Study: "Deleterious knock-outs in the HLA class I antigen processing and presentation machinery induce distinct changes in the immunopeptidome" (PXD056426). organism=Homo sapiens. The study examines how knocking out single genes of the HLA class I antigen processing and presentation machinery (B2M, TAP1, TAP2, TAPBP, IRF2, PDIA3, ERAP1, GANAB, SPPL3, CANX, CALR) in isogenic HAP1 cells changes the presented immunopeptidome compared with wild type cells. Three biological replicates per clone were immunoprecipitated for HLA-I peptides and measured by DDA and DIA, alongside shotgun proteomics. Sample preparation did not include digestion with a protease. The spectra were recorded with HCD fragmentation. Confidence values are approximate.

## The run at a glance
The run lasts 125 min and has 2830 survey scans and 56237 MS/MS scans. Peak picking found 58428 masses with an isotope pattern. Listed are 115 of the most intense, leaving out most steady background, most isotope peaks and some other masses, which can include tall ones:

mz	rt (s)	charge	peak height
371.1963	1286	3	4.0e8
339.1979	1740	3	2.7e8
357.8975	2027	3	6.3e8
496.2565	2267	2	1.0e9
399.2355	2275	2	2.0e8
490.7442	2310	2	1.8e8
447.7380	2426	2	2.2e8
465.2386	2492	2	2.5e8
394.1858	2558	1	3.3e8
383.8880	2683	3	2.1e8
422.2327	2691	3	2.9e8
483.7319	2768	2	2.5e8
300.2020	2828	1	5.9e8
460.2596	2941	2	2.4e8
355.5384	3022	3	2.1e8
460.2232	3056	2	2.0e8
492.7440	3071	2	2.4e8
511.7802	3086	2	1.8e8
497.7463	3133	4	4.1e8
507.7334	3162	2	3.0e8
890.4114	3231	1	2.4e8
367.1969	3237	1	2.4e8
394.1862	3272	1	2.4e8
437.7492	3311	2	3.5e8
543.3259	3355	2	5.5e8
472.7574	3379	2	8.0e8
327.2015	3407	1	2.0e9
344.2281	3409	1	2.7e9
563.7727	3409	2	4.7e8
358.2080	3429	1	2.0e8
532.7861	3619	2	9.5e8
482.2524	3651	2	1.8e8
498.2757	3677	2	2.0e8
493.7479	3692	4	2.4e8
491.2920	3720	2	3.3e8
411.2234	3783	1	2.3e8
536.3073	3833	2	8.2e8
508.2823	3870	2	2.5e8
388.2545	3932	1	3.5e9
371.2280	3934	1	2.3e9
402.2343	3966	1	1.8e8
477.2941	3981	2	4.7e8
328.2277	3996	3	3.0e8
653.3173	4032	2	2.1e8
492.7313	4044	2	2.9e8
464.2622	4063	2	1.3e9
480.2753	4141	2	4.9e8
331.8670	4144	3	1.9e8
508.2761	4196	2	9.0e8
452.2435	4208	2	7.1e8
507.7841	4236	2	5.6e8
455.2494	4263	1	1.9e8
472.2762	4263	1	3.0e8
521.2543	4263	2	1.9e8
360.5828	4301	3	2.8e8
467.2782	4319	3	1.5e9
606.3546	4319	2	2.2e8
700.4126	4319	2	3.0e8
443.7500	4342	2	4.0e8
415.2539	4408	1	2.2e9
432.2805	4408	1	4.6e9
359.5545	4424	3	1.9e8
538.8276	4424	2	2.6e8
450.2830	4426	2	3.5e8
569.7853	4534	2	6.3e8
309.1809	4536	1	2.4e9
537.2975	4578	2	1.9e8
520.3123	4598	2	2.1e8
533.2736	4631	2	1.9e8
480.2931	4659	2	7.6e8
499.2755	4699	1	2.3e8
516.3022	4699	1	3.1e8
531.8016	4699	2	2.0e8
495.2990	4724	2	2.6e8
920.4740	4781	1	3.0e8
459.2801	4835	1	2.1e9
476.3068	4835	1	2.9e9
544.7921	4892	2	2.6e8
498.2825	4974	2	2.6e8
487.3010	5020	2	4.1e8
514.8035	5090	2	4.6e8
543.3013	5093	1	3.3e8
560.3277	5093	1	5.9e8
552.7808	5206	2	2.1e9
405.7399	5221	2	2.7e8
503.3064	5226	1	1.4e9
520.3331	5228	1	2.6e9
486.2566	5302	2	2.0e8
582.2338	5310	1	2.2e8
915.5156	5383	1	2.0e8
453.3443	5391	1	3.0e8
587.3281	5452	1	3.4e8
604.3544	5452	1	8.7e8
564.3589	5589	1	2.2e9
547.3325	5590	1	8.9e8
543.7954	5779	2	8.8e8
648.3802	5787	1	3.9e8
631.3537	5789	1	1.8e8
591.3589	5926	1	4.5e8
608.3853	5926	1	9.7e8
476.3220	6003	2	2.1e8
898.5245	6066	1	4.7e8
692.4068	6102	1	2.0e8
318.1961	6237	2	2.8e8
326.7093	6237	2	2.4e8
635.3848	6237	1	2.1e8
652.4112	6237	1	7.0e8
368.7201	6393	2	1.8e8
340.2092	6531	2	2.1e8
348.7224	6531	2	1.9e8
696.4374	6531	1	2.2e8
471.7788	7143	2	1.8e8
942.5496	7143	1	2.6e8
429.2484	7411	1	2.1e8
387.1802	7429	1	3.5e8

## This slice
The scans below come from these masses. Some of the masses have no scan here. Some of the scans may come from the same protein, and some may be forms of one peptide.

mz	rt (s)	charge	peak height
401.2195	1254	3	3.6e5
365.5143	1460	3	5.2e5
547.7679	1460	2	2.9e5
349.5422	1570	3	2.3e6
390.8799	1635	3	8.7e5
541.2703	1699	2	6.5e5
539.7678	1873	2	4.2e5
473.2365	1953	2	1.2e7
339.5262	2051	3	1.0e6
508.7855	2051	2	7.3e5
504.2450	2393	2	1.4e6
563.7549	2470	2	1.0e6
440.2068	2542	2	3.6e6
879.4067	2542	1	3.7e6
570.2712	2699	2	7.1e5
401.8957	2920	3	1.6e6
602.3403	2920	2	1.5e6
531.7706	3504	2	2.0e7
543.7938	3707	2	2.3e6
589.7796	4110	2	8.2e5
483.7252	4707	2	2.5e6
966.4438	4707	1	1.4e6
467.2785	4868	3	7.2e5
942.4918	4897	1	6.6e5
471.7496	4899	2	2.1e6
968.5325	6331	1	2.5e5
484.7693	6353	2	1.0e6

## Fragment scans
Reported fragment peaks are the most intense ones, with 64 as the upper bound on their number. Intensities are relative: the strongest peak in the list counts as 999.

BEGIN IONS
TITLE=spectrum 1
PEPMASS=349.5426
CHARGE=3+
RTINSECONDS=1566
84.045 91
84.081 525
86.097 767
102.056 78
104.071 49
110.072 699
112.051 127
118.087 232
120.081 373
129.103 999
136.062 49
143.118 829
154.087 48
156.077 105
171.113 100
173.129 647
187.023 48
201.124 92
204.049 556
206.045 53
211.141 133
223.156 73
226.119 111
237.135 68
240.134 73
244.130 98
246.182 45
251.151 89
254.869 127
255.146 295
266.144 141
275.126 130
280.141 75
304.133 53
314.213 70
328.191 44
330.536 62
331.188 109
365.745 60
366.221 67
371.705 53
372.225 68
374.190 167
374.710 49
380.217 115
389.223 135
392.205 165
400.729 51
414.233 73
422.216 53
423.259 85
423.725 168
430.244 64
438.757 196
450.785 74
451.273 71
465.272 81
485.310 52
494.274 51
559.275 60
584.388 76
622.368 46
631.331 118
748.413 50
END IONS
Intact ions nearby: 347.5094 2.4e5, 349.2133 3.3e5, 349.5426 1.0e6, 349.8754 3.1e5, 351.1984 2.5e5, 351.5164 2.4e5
Ion assignments: y1 +V = 118.09, y2 +H = 255.15, y3 +H = 392.21, y6 +DKI = 748.41, y6++ = 374.71, y7++ +K = 438.76, y8+++ +L = 330.54, b2 +GL = 171.11, b4 +KD = 414.23, b8++ = 465.27, y2-H2O = 237.14, y7-NH3++ = 430.24, a2 = 143.12, int KDK = 372.23, int LKDK = 485.31, int DKIH = 494.27, immonium K-NH3 = 84.08, immonium L/I = 86.10, immonium H = 110.07
Leading candidate: GLKDKIHHV, 0.99

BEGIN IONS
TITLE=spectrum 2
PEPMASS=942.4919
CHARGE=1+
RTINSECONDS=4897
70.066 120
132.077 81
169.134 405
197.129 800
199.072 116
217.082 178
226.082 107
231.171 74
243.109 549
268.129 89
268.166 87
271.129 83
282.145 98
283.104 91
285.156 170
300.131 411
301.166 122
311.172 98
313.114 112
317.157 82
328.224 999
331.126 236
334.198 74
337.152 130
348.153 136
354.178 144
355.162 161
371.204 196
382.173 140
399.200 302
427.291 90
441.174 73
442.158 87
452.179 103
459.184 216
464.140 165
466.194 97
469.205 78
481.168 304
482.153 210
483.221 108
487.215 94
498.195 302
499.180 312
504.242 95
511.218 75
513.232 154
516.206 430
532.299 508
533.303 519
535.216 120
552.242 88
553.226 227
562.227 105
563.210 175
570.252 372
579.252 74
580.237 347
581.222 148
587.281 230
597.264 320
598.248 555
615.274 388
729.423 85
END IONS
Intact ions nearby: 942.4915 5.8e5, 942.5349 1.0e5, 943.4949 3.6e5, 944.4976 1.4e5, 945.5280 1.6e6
Ion assignments: y2 +VL = 231.17, y3 +P = 328.22, y4 +V = 427.29, b2 +SE = 217.08, b3 +N = 331.13, b4 +Q = 459.18, b5 +G = 516.21, b6 +V = 615.27, b4-H2O = 441.17, b4-NH3 = 442.16, b5-H2O = 498.20, b5-NH3 = 499.18, b6-H2O = 597.26, b6-NH3 = 598.25, a6 = 587.28, int QGV = 285.16, int NQG = 300.13, int NQGV = 399.20, immonium P = 70.07
Leading candidate: SENQGVPVL, 0.99

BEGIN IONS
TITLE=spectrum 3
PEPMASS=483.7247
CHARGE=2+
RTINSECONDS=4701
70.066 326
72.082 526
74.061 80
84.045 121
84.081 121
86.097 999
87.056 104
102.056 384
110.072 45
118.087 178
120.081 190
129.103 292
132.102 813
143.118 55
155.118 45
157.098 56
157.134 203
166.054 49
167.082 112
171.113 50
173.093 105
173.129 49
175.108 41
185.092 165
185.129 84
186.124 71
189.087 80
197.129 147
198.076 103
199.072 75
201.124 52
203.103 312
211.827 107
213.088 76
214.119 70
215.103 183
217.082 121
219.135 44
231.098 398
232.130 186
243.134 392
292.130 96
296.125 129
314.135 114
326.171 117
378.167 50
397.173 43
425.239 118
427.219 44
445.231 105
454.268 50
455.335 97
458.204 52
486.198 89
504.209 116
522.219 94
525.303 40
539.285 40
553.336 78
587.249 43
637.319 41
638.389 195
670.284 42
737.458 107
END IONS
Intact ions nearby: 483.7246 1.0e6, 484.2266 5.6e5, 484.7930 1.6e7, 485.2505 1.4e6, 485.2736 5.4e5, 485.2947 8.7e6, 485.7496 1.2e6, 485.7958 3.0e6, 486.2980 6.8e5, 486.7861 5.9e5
Ion assignments: y1 +L = 132.10, y4 +PSE = 445.23, b2 +TE = 231.10, b3 +F = 378.17, b5 +GS = 522.22, y2-H2O = 243.13, y4-H2O = 427.22, b2-H2O = 213.09, b5-H2O = 504.21, a1 = 74.06, a2 = 203.10, int SP-CO = 157.10, int SP-H2O = 167.08, int SP = 185.09, int SE-CO = 189.09, int SE-H2O = 199.07, int SE = 217.08, int FGS = 292.13, int PSE-H2O = 296.13, int PSE = 314.14, immonium P = 70.07, immonium E-H2O = 84.05, immonium L/I = 86.10, immonium E = 102.06, immonium F = 120.08
Leading candidate: TEFGSPSEL, 0.99

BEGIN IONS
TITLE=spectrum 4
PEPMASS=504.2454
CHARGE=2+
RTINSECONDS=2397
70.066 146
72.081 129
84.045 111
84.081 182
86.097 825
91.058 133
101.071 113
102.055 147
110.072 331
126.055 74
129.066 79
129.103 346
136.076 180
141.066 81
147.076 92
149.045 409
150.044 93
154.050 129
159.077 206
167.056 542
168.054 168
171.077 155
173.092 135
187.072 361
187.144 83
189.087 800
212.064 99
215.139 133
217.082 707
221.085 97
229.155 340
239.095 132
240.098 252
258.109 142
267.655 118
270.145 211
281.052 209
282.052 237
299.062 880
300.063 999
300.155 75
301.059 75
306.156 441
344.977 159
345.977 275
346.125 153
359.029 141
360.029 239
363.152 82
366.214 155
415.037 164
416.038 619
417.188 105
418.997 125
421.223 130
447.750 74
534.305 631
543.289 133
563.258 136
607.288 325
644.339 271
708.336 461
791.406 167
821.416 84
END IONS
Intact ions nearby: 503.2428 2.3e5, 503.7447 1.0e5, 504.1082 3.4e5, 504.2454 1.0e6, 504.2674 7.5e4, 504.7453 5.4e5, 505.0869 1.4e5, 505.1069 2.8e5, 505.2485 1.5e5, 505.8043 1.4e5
Ion assignments: y2 +PL = 229.16, y3 +H = 366.21, y5 +PA = 534.31, y5++ = 267.66, y7 +EQ = 791.41, b2 +SE = 217.08, b3 +E = 346.13, a2 = 189.09, int PAH = 306.16, immonium P = 70.07, immonium E-H2O = 84.05, immonium L/I = 86.10, immonium Q = 101.07, immonium E = 102.06, immonium H = 110.07
Leading candidate: SEEQPAHPL, 0.98
Further peaks fit a co-eluting peptide: GEITGEVRM(ox) (2+, m/z 504.25): b2 = 187.07, b3 = 300.16, y3 = 421.22, y5 = 607.29, y6 = 708.34, y7 = 821.42

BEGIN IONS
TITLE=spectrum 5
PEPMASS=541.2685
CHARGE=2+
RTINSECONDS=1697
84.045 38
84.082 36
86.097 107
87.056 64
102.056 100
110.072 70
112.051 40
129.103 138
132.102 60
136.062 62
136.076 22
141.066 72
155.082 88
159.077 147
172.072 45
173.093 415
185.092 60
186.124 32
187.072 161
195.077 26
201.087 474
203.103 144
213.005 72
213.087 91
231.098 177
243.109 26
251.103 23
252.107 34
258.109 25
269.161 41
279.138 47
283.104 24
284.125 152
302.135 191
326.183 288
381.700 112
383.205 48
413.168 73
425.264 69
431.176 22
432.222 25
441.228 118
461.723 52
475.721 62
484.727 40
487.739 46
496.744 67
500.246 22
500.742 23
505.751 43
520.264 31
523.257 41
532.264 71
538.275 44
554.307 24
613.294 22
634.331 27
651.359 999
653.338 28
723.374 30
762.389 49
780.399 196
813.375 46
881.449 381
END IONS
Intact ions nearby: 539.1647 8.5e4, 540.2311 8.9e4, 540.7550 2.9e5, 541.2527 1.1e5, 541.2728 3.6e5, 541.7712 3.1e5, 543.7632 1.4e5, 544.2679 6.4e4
Ion assignments: y1 +L = 132.10, y2 +H = 269.16, y3 +R = 425.26, y4 +E = 554.31, y5 +P = 651.36, y5++ = 326.18, y6 +E = 780.40, y7 +T = 881.45, y7++ = 441.23, y8++ +E = 505.75, b2 +AE = 201.09, b3 +T = 302.14, b4 +E = 431.18, b7 +PER = 813.38, b8++ +H = 475.72, y5-NH3 = 634.33, y6-H2O = 762.39, y6-H2O++ = 381.70, y7-H2O++ = 432.22, y8-H2O++ = 496.74, b3-H2O = 284.13, b4-H2O = 413.17, a2 = 173.09, p-H2O++ = 532.26, int ET-CO = 203.10, int ET-H2O = 213.09, int ET = 231.10, int PER = 383.21, int PERH = 520.26, immonium E-H2O = 84.05, immonium L/I = 86.10, immonium E = 102.06, immonium H = 110.07
Leading candidate: AETEPERHL, 0.99

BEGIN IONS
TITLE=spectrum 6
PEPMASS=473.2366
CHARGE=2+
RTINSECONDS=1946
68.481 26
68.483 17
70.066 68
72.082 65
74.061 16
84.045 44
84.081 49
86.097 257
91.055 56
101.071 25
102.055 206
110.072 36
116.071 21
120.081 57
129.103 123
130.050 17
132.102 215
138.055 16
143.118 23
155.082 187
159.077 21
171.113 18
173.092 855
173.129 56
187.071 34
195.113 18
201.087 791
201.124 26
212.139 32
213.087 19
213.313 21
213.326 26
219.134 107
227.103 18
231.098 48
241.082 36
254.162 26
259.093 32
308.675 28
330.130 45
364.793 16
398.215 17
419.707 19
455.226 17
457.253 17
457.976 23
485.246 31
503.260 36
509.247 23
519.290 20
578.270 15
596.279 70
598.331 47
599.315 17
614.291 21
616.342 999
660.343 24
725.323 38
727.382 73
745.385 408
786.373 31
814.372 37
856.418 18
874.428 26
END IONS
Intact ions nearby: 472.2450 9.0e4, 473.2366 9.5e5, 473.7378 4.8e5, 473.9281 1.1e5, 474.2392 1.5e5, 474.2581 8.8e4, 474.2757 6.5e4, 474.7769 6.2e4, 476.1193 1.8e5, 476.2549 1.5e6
Ion assignments: y1 +L = 132.10, y2 +S = 219.13, y5 +RGS = 519.29, y6 +P = 616.34, y6++ = 308.68, y7 +E = 745.39, y8 +E = 874.43, b2 +AE = 201.09, b3 +E = 330.13, b8 = 814.37, y2-H2O = 201.12, y6-H2O = 598.33, y6-NH3 = 599.32, y8-H2O = 856.42, a2 = 173.09, a8 = 786.37, int EP = 227.10, int EE-CO = 231.10, int EE-H2O = 241.08, int PR = 254.16, int EE = 259.09, int PRGS = 398.22, int PRGSS = 485.25, immonium P = 70.07, immonium E-H2O = 84.05, immonium L/I = 86.10, immonium E = 102.06
Leading candidate: AEEPRGSSL, 0.99

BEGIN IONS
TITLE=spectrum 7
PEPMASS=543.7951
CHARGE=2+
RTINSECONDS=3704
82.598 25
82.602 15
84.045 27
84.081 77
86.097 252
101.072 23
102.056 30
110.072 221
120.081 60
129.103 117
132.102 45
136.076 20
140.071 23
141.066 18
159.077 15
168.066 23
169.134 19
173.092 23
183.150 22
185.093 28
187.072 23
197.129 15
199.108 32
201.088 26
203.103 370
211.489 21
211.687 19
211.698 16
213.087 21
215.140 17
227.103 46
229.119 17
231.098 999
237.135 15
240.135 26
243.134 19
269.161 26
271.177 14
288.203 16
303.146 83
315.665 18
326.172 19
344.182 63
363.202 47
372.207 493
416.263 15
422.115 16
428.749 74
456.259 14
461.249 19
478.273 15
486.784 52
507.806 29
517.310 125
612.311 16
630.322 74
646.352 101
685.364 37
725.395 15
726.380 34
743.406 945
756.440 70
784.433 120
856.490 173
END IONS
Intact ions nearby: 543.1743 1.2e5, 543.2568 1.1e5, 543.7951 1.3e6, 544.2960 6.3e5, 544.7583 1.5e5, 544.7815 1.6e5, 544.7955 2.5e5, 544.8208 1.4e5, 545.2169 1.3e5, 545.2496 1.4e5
Ion assignments: y1 +L = 132.10, y2 +R = 288.20, y3 +Q = 416.26, y4 +T = 517.31, y5 +E = 646.35, y6 +P = 743.41, y6++ = 372.21, y7 +L = 856.49, y7++ = 428.75, b2 +TE = 231.10, b3 +L = 344.18, y2-NH3 = 271.18, y6-H2O = 725.40, y6-NH3 = 726.38, y6-H2O++ = 363.20, b2-H2O = 213.09, b3-H2O = 326.17, a2 = 203.10, int PE-CO = 199.11, int EL-CO = 215.14, int PE = 227.10, int EL = 243.13, int PETQR = 612.31, immonium E-H2O = 84.05, immonium L/I = 86.10, immonium Q = 101.07, immonium E = 102.06
Leading candidate: TELPETQRL, 0.99

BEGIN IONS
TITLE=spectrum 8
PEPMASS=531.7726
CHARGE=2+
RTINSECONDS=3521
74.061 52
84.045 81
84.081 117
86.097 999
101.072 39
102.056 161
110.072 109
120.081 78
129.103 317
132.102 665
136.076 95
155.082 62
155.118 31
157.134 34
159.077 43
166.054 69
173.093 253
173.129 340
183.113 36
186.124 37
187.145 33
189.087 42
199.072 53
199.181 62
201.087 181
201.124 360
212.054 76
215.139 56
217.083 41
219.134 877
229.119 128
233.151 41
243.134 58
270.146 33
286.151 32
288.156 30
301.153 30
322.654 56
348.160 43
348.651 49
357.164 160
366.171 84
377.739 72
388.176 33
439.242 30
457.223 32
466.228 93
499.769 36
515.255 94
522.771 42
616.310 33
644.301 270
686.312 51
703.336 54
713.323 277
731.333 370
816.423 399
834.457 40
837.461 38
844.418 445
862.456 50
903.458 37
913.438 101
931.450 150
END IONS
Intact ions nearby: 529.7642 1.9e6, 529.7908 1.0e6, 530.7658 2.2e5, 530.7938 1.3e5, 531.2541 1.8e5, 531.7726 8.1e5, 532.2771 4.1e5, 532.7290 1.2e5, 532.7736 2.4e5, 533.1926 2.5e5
Ion assignments: y1 +L = 132.10, y2 +S = 219.13, b2 +RE = 286.15, b4 +TQ = 515.26, b5 +E = 644.30, b5++ = 322.65, b6 +S = 731.33, b6++ = 366.17, b7 +L = 844.42, b8 +S = 931.45, b8++ = 466.23, y2-H2O = 201.12, b6-H2O = 713.32, b6-H2O++ = 357.16, b8-H2O = 913.44, b8-H2O++ = 457.22, a5 = 616.31, a6 = 703.34, a7 = 816.42, a8 = 903.46, p-H2O++ = 522.77, int ES-CO = 189.09, int ES-H2O = 199.07, int ES = 217.08, int SLS-H2O = 270.15, int SLS = 288.16, immonium T = 74.06, immonium E-H2O = 84.05, immonium L/I = 86.10, immonium Q = 101.07, immonium E = 102.06
Leading candidate: RETQESLSL, 0.90

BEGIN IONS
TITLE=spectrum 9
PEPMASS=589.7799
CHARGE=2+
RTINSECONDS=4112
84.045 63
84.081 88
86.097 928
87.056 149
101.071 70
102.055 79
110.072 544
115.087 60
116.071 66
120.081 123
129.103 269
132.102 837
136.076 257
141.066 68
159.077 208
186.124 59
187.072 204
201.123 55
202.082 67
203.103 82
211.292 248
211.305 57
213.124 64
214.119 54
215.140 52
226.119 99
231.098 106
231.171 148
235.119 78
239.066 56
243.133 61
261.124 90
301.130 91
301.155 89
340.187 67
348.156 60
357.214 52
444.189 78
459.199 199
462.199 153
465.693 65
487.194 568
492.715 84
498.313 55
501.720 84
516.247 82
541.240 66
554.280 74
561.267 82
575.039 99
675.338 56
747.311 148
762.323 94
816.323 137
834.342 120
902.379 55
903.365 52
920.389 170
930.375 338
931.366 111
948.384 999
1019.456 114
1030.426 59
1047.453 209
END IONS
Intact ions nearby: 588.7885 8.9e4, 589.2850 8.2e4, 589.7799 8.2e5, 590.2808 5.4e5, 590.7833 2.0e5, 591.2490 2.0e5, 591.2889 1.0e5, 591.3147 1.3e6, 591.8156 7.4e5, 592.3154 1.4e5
Ion assignments: y1 +L = 132.10, y2 +V = 231.17, y9++ = 561.27, b2 +GE = 187.07, b4 +YH = 487.19, b6 +PY = 747.31, b7 +S = 834.34, b8 +N = 948.38, b9 +V = 1047.45, y6-NH3 = 675.34, b8-H2O = 930.38, b8-NH3 = 931.37, b8-H2O++ = 465.69, b9-NH3 = 1030.43, a2 = 159.08, a4 = 459.20, a8 = 920.39, a9 = 1019.46, int NV-CO = 186.12, int SN = 202.08, int NV = 214.12, int HP = 235.12, int PY = 261.12, int YH = 301.13, int PYS = 348.16, int PYSN = 462.20, immonium E-H2O = 84.05, immonium L/I = 86.10, immonium N = 87.06, immonium E = 102.06, immonium H = 110.07, immonium Y = 136.08
Leading candidate: GEYHPYSNVL, 0.99

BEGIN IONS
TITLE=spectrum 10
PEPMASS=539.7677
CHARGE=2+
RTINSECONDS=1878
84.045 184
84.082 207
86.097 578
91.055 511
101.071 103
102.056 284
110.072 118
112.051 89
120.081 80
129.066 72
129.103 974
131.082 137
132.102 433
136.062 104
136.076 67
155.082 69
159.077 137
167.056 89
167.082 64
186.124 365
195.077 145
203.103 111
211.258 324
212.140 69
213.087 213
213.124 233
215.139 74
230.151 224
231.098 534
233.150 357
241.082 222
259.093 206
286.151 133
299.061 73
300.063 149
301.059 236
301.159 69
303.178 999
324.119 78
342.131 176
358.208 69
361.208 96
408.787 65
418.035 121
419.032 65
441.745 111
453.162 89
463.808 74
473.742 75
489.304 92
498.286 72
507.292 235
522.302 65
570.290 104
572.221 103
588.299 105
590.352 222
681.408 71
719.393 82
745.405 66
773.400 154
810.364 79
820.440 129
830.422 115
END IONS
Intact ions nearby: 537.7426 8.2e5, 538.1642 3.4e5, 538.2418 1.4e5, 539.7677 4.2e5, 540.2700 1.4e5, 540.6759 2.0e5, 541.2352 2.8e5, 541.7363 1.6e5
Ion assignments: y1 +L = 132.10, y2 +T = 233.15, y3 +Q = 361.21, y4 +K = 489.30, y5 +T = 590.35, y6 +E = 719.39, y7 +T = 820.44, b2 +EE = 259.09, y2-H2O = 215.14, b2-H2O = 241.08, b3-H2O = 342.13, b5-H2O = 572.22, a1 = 102.06, a2 = 231.10, int TKQ = 358.21, immonium E-H2O = 84.05, immonium K-NH3 = 84.08, immonium L/I = 86.10, immonium Q = 101.07
Leading candidate: EETETKQTL, 0.99

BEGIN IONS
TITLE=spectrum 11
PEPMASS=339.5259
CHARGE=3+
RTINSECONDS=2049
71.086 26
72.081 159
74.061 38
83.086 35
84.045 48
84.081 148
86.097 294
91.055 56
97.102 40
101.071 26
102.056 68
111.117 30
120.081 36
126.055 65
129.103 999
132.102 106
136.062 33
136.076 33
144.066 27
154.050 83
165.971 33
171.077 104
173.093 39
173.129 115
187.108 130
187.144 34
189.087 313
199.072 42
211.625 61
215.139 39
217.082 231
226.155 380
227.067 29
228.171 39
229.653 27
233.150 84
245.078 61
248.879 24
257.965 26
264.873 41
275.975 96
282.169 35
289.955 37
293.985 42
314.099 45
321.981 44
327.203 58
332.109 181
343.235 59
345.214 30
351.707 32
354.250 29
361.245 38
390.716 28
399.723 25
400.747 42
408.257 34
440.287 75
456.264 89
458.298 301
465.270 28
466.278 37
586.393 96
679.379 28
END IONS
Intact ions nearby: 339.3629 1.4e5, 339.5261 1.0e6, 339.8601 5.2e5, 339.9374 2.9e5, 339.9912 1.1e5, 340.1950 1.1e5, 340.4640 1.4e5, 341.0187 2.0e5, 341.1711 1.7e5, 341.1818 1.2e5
Ion assignments: y1 +L = 132.10, y2 +T = 233.15, y3 +K = 361.25, y4 +P = 458.30, y4++ = 229.65, y5 +K = 586.39, y6++ +V = 343.24, y7++ +D = 400.75, y8++ +E = 465.27, b2 +SE = 217.08, b3 +D = 332.11, y2-H2O = 215.14, y4-H2O = 440.29, y8-H2O++ = 456.26, b2-H2O = 199.07, b3-H2O = 314.10, a2 = 189.09, int PKT = 327.20, int KPK = 354.25, immonium V = 72.08, immonium T = 74.06, immonium E-H2O = 84.05, immonium K-NH3 = 84.08, immonium L/I = 86.10, immonium E = 102.06
Leading candidate: SEDVKPKTL, 0.99

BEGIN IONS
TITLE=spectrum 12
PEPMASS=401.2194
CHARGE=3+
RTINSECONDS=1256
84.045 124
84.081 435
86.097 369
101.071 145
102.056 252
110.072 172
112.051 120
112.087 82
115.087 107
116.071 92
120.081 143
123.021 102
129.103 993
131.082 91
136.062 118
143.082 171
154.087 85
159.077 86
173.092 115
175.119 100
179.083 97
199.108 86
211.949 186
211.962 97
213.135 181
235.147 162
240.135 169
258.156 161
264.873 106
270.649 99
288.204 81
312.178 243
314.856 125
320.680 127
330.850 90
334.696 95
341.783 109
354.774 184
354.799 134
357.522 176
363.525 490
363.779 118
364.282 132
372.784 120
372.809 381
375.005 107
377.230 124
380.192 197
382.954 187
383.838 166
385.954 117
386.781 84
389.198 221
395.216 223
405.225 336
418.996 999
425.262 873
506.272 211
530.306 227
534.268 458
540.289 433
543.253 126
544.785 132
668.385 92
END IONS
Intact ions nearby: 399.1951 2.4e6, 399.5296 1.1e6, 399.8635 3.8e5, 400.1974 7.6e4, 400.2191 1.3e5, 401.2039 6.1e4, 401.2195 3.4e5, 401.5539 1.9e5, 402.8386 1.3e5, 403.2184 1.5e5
Ion assignments: y2 +RL = 288.20, y3 +H = 425.26, y3++ = 213.14, y4 +D = 540.29, y4++ = 270.65, y5 +K = 668.39, y5++ = 334.70, b2 +RT = 258.16, b3 +F = 405.23, b4 +E = 534.27, b6++ +KD = 389.20, b6-H2O++ = 380.19, a3 = 377.23, a4 = 506.27, p-H2O+++ = 395.22, immonium E-H2O = 84.05, immonium K-NH3 = 84.08, immonium L/I = 86.10, immonium E = 102.06, immonium H = 110.07, immonium R-NH3 = 112.09, immonium F = 120.08
Leading candidate: RTFEKDHRL, 0.99

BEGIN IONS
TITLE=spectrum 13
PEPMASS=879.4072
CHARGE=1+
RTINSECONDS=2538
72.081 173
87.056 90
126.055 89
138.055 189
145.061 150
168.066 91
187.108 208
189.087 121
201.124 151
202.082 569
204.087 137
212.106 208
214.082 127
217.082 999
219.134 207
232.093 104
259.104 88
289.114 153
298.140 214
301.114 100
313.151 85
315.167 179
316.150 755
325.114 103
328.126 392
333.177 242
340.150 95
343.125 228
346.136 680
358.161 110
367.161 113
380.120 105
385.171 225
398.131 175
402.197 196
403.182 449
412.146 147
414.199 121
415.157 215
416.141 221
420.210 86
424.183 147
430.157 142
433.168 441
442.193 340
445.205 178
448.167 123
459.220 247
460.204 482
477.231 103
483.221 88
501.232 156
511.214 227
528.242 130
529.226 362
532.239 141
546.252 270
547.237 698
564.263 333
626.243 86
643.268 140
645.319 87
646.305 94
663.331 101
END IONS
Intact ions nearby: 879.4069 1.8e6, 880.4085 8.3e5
Ion assignments: y2 +SL = 219.13, y3 +N = 333.18, y4 +S = 420.21, y5 +G = 477.23, y6 +S = 564.26, y7 +V = 663.33, b2 +SE = 217.08, b3 +V = 316.15, b4 +S = 403.18, b5 +G = 460.20, b6 +S = 547.24, y2-H2O = 201.12, y3-H2O = 315.17, y4-H2O = 402.20, y5-H2O = 459.22, y6-H2O = 546.25, y7-H2O = 645.32, y7-NH3 = 646.31, b4-H2O = 385.17, b5-H2O = 442.19, b6-H2O = 529.23, b7-H2O = 643.27, a2 = 189.09, int SG = 145.06, int VS = 187.11, int SN = 202.08, int SGS-H2O = 214.08, int SGS = 232.09, int GSN = 259.10, int SNS = 289.11, int SGSN = 346.14, immonium V = 72.08, immonium N = 87.06
Leading candidate: SEVSGSNSL, 0.98

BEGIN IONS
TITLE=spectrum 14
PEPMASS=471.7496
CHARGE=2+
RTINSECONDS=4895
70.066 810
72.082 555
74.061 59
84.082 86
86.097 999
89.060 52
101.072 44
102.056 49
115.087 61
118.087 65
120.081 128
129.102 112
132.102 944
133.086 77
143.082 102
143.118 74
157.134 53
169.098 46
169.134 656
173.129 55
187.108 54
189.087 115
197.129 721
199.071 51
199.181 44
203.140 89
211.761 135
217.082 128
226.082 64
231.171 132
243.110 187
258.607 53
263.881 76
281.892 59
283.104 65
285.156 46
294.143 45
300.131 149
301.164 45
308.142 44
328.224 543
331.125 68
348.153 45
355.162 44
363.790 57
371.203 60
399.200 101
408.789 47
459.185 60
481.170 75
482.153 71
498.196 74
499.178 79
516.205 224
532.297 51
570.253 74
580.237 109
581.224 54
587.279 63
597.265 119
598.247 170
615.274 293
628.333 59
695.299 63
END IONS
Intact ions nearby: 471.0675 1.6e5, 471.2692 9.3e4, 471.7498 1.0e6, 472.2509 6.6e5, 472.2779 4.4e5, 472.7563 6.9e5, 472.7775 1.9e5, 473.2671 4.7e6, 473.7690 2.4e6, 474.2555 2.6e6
Same neutral mass as scan 2, at another charge and at about the same time. Shared peaks include that scan's b2, b3, b4, b5, b6, y2 and y3.
Ion assignments: y1 +L = 132.10, y2 +V = 231.17, y3 +P = 328.22, b2 +SE = 217.08, b3 +N = 331.13, b4 +Q = 459.19, b5 +G = 516.21, b6 +V = 615.27, b2-H2O = 199.07, b5-H2O = 498.20, b5-NH3 = 499.18, b6-H2O = 597.27, b6-NH3 = 598.25, b7-NH3 = 695.30, a2 = 189.09, a6 = 587.28, int VP-CO = 169.13, int VP = 197.13, int NQ = 243.11, int QGV = 285.16, int NQG = 300.13, int NQGV = 399.20, immonium P = 70.07, immonium V = 72.08, immonium L/I = 86.10, immonium Q = 101.07, immonium E = 102.06
Leading candidate: SENQGVPVL, 0.99

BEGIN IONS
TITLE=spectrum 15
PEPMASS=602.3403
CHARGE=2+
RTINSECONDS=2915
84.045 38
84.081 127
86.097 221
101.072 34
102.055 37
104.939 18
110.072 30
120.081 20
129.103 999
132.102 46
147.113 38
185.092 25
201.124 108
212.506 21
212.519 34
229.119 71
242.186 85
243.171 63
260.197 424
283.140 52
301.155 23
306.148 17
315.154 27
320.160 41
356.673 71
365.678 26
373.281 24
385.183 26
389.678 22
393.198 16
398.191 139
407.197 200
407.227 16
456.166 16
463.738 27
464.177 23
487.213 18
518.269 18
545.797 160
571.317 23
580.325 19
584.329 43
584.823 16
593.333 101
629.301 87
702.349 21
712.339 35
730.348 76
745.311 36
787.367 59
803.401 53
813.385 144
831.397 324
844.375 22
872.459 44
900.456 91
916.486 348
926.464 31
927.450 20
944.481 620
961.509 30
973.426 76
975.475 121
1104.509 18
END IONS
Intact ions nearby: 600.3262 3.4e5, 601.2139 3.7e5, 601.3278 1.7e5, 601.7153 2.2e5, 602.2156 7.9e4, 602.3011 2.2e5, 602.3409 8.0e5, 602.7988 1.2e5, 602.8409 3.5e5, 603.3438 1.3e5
Ion assignments: y1 +L = 132.10, y2 +K = 260.20, y3 +I = 373.28, b5 = 629.30, b5++ = 315.15, b6 +T = 730.35, b6++ = 365.68, b7 +T = 831.40, b8 +I = 944.48, y2-H2O = 242.19, y2-NH3 = 243.17, b5-H2O++ = 306.15, b6-H2O = 712.34, b6-H2O++ = 356.67, b7-H2O = 813.39, b7-H2O++ = 407.20, b8-H2O = 926.46, b8-NH3 = 927.45, b8-H2O++ = 463.74, a6 = 702.35, a7 = 803.40, a8 = 916.49, p-H2O++ = 593.33, immonium E-H2O = 84.05, immonium K-NH3 = 84.08, immonium L/I = 86.10, immonium Q = 101.07, immonium E = 102.06
Leading candidate: RENTQTTIKL, 0.99

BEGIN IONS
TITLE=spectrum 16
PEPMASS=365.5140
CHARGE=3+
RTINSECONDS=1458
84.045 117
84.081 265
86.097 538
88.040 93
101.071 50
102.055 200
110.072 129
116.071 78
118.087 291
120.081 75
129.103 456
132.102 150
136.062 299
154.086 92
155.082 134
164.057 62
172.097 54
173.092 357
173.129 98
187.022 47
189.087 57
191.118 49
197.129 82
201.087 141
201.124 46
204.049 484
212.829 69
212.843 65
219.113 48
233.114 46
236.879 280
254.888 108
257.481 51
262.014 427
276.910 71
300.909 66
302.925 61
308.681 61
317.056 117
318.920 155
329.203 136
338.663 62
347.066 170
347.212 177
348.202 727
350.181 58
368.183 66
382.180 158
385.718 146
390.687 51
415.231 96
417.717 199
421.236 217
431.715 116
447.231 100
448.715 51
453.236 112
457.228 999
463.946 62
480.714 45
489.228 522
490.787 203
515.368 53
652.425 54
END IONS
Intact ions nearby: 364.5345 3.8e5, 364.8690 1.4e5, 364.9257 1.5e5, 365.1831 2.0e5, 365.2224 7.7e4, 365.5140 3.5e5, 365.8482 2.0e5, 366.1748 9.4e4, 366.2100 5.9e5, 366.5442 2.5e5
Ion assignments: y1 +V = 118.09, y2 +D = 233.11, b5++ = 338.66, b6++ +S = 382.18, b7++ +V = 431.72, b8++ +D = 489.23, b8-NH3++ = 480.71, immonium E-H2O = 84.05, immonium D = 88.04, immonium E = 102.06
Leading candidate: REM(ox)SRSVDV, 0.90

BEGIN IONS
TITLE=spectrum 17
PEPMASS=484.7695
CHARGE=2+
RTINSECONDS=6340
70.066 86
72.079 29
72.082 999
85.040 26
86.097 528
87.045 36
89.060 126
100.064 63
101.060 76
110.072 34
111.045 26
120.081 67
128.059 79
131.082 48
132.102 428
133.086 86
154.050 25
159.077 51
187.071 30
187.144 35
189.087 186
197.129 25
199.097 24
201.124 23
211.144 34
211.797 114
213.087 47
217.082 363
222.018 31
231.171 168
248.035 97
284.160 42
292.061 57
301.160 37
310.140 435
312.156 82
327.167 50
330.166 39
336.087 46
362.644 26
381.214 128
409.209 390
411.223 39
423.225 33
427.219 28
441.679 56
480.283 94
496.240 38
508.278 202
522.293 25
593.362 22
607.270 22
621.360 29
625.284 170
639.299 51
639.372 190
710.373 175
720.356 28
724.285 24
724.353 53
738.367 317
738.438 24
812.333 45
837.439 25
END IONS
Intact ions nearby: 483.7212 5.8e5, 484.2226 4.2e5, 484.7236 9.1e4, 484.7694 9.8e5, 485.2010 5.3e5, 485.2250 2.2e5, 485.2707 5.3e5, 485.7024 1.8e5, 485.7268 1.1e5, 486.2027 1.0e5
Ion assignments: y1 +L = 132.10, y2 +V = 231.17, y6 = 639.37, b2 +SE = 217.08, b3 +I = 330.17, b4 +P = 427.22, b6 +PD = 639.30, b7 +V = 738.37, b8 +V = 837.44, y6-H2O = 621.36, b3-H2O = 312.16, b4-H2O = 409.21, b7-H2O = 720.36, a2 = 189.09, a7 = 710.37, int IP = 211.14, int PD = 213.09, int PPD = 310.14, int PDVV = 411.22, int IPPD = 423.23, int PPDVV = 508.28, immonium P = 70.07, immonium V = 72.08, immonium L/I = 86.10
Leading candidate: SEIPPDVVL, 0.99

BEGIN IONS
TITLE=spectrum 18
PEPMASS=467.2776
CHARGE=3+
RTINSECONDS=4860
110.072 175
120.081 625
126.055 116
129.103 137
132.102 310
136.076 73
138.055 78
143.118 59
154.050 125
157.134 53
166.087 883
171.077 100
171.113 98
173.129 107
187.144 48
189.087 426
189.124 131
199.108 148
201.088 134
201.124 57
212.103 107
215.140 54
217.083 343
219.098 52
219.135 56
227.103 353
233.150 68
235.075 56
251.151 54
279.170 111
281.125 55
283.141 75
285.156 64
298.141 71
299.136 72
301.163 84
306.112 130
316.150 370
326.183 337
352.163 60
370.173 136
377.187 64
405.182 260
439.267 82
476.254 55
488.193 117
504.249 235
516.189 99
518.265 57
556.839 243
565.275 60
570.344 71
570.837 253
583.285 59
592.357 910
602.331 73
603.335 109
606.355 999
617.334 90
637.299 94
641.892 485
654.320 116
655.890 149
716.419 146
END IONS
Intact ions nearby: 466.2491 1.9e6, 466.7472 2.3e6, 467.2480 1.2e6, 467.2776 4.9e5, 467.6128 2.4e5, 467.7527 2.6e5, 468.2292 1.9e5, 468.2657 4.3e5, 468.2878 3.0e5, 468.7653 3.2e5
Ion assignments: no assignments
Leading candidate: no reliable match

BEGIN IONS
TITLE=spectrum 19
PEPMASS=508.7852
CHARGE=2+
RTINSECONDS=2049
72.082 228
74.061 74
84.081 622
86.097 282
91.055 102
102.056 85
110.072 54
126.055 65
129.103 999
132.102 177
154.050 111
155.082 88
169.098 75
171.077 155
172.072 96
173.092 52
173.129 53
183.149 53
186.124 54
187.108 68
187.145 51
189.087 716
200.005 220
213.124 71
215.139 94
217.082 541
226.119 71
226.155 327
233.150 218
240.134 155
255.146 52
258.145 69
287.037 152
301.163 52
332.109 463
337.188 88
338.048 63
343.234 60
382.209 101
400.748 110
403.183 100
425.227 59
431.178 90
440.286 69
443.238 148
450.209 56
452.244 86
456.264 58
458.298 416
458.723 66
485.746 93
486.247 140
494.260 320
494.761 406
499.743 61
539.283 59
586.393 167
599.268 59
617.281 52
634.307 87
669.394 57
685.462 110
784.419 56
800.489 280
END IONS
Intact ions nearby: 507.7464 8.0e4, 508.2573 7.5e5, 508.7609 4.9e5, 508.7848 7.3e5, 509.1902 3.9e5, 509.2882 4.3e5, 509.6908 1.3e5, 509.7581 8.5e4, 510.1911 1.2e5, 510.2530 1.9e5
Same neutral mass as scan 11, in a different charge state and at about the same time. The peaks in common include scan 11's b2, b3, y1, y2, y4, y5, y6++ and y7++.
Ion assignments: y1 +L = 132.10, y2 +T = 233.15, y4 +PK = 458.30, y5 +K = 586.39, y6 +V = 685.46, y6++ = 343.23, y7 +D = 800.49, y7++ = 400.75, b2 +SE = 217.08, b3 +D = 332.11, b4 +V = 431.18, b7 +KPK = 784.42, b8++ +T = 443.24, y2-H2O = 215.14, y4-H2O = 440.29, y8-H2O++ = 456.26, a2 = 189.09, a4 = 403.18, int KP = 226.16, immonium V = 72.08, immonium T = 74.06, immonium K-NH3 = 84.08, immonium L/I = 86.10, immonium E = 102.06
Leading candidate: SEDVKPKTL, 0.99

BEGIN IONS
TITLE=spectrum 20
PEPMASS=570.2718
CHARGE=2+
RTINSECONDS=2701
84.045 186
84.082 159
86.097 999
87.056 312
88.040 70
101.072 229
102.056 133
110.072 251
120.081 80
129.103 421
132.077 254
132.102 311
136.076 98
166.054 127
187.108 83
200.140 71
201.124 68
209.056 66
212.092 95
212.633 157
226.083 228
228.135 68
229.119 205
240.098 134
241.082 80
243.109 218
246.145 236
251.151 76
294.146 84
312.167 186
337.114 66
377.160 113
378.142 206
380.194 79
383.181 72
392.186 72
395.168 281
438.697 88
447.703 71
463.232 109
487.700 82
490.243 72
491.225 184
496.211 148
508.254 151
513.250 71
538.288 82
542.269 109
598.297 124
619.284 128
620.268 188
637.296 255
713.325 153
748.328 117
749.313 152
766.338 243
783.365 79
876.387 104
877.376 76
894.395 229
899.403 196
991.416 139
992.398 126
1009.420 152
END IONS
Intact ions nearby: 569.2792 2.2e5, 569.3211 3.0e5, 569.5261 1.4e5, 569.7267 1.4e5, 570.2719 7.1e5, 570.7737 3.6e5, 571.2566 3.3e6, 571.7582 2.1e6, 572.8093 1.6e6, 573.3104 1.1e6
Ion assignments: y1 +L = 132.10, y2 +N = 246.15, b3 +QEH = 395.17, b4 +I = 508.25, b5 +E = 637.30, b6 +E = 766.34, b7 +Q = 894.40, b7++ = 447.70, y2-H2O = 228.14, y2-NH3 = 229.12, b2-H2O = 240.10, b2-NH3 = 241.08, b3-H2O = 377.16, b3-NH3 = 378.14, b4-H2O = 490.24, b4-NH3 = 491.23, b5-H2O = 619.28, b5-NH3 = 620.27, b6-H2O = 748.33, b6-NH3 = 749.31, b7-H2O = 876.39, b7-NH3 = 877.38, b7-H2O++ = 438.70, b8-NH3 = 991.42, b8-NH3++ = 496.21, a1 = 101.07, int HI = 251.15, int EHI = 380.19, immonium E-H2O = 84.05, immonium L/I = 86.10, immonium N = 87.06, immonium E = 102.06, immonium H = 110.07
Leading candidate: QEHIEEQNL, 0.99
Further peaks fit a co-eluting peptide: NQWDGTQHGV (2+, m/z 571.26): b2 = 243.11, y3 = 312.17, y6 = 598.30, y7 = 713.33, y8 = 899.40

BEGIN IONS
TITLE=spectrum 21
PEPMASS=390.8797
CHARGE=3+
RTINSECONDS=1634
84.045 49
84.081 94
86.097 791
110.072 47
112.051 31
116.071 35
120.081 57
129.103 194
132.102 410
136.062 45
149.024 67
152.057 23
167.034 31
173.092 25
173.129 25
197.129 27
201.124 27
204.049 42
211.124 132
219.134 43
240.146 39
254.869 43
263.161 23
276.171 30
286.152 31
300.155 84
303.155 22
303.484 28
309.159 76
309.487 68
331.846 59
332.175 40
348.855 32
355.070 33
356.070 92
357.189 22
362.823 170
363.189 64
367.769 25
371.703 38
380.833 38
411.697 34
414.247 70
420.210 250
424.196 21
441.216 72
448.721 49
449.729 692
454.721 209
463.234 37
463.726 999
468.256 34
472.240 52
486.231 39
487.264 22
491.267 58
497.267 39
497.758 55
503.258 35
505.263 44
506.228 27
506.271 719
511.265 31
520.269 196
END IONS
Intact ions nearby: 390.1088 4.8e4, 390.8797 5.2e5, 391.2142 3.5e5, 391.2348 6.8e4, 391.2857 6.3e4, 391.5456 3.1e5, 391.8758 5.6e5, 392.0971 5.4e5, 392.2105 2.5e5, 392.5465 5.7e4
Ion assignments: no assignments
Leading candidate: no reliable match

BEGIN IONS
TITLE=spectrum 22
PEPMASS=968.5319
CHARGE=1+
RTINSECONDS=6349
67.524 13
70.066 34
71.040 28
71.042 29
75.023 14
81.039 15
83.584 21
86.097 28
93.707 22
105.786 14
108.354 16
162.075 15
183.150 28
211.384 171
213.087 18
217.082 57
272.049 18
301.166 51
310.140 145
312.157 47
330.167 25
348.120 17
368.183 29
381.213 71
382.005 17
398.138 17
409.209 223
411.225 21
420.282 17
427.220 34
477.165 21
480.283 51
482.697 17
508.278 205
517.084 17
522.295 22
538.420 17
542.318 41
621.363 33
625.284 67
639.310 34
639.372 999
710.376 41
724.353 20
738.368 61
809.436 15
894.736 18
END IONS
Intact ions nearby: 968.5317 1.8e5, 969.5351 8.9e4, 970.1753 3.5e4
Same neutral mass as scan 17, at another charge and at about the same time. Shared peaks include scan 17's b2, b3, b4, b7 and y6.
Ion assignments: y5 = 542.32, y6 +P = 639.37, b2 +SE = 217.08, b3 +I = 330.17, b4 +P = 427.22, b7 +PDV = 738.37, y6-H2O = 621.36, b4-H2O = 409.21, a7 = 710.38, int PD = 213.09, int PPD = 310.14, int PDV = 312.16, int PDVV = 411.23, int PPDVV = 508.28, immonium P = 70.07, immonium L/I = 86.10
Leading candidate: SEIPPDVVL, 0.95

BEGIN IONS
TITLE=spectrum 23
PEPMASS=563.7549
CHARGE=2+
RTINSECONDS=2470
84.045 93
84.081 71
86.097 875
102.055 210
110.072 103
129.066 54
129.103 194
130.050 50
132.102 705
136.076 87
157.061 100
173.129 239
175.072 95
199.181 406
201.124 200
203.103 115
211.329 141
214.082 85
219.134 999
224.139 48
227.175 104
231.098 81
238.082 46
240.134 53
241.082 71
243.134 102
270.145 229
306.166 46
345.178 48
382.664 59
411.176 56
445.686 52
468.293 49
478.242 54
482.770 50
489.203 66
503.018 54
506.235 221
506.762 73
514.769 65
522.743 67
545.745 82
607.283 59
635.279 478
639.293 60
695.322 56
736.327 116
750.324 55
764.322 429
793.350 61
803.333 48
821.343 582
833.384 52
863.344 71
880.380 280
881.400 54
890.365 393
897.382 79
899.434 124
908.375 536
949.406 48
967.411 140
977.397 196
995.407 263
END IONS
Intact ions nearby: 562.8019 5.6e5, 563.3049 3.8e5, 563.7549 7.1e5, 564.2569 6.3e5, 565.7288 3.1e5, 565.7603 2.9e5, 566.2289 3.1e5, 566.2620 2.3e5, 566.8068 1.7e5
Ion assignments: y1 +L = 132.10, y2 +S = 219.13, y3 +S = 306.17, b4 = 506.24, b5 +E = 635.28, b6 +E = 764.32, b6++ = 382.66, b7 +G = 821.34, b7++ = 411.18, b8 +S = 908.38, b9 +S = 995.41, y2-H2O = 201.12, y4-H2O = 345.18, b7-H2O = 803.33, b8-H2O = 890.37, b8-H2O++ = 445.69, b9-H2O = 977.40, a4 = 478.24, a5 = 607.28, a6 = 736.33, a7 = 793.35, a8 = 880.38, a9 = 967.41, int SS-H2O = 157.06, int SS = 175.07, immonium E-H2O = 84.05, immonium L/I = 86.10, immonium E = 102.06, immonium Y = 136.08
Leading candidate: REGYEEGSSL, 0.99

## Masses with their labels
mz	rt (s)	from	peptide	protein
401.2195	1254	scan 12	RTFEKDHRL	EIF4ENIF1
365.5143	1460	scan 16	REM(ox)SRSVDV	COPE
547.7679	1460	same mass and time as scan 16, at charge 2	REM(ox)SRSVDV	COPE
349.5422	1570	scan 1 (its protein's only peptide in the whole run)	GLKDKIHHV	GDAP2 (rests on one peptide)
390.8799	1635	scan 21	unlabelled	-
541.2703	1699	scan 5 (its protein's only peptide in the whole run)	AETEPERHL	NKX3-1 (rests on one peptide)
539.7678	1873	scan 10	EETETKQTL	ZNF292
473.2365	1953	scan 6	AEEPRGSSL	GSE1
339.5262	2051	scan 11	SEDVKPKTL	LIMCH1
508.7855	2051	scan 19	SEDVKPKTL	LIMCH1
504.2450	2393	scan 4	SEEQPAHPL	TXNDC15
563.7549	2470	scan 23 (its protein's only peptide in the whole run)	REGYEEGSSL	LTO1 (rests on one peptide)
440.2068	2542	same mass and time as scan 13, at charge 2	SEVSGSNSL	ZNF445
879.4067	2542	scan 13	SEVSGSNSL	ZNF445
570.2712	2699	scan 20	QEHIEEQNL	GSE1
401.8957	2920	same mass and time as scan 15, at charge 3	RENTQTTIKL	HNRNPK
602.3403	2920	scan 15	RENTQTTIKL	HNRNPK
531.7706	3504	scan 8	RETQESLSL	PPFIA2
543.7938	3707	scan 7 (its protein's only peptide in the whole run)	TELPETQRL	KIAA0753 (rests on one peptide)
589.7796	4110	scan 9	GEYHPYSNVL	HASPIN
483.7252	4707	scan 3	TEFGSPSEL	WRAP53
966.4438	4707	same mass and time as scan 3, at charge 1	TEFGSPSEL	WRAP53
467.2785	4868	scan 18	unlabelled	-
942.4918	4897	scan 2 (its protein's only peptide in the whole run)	SENQGVPVL	ARL4A (rests on one peptide)
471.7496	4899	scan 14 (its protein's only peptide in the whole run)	SENQGVPVL	ARL4A (rests on one peptide)
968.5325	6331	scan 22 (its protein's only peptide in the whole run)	SEIPPDVVL	ERMP1 (rests on one peptide)
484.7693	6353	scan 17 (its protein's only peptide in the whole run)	SEIPPDVVL	ERMP1 (rests on one peptide)

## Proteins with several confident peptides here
- Scans 6 and 20: 2 peptides of Genetic suppressor element 1 (GSE1, Q14687). These scans cover residues 71-79 and 1134-1142 of its 1217 residues.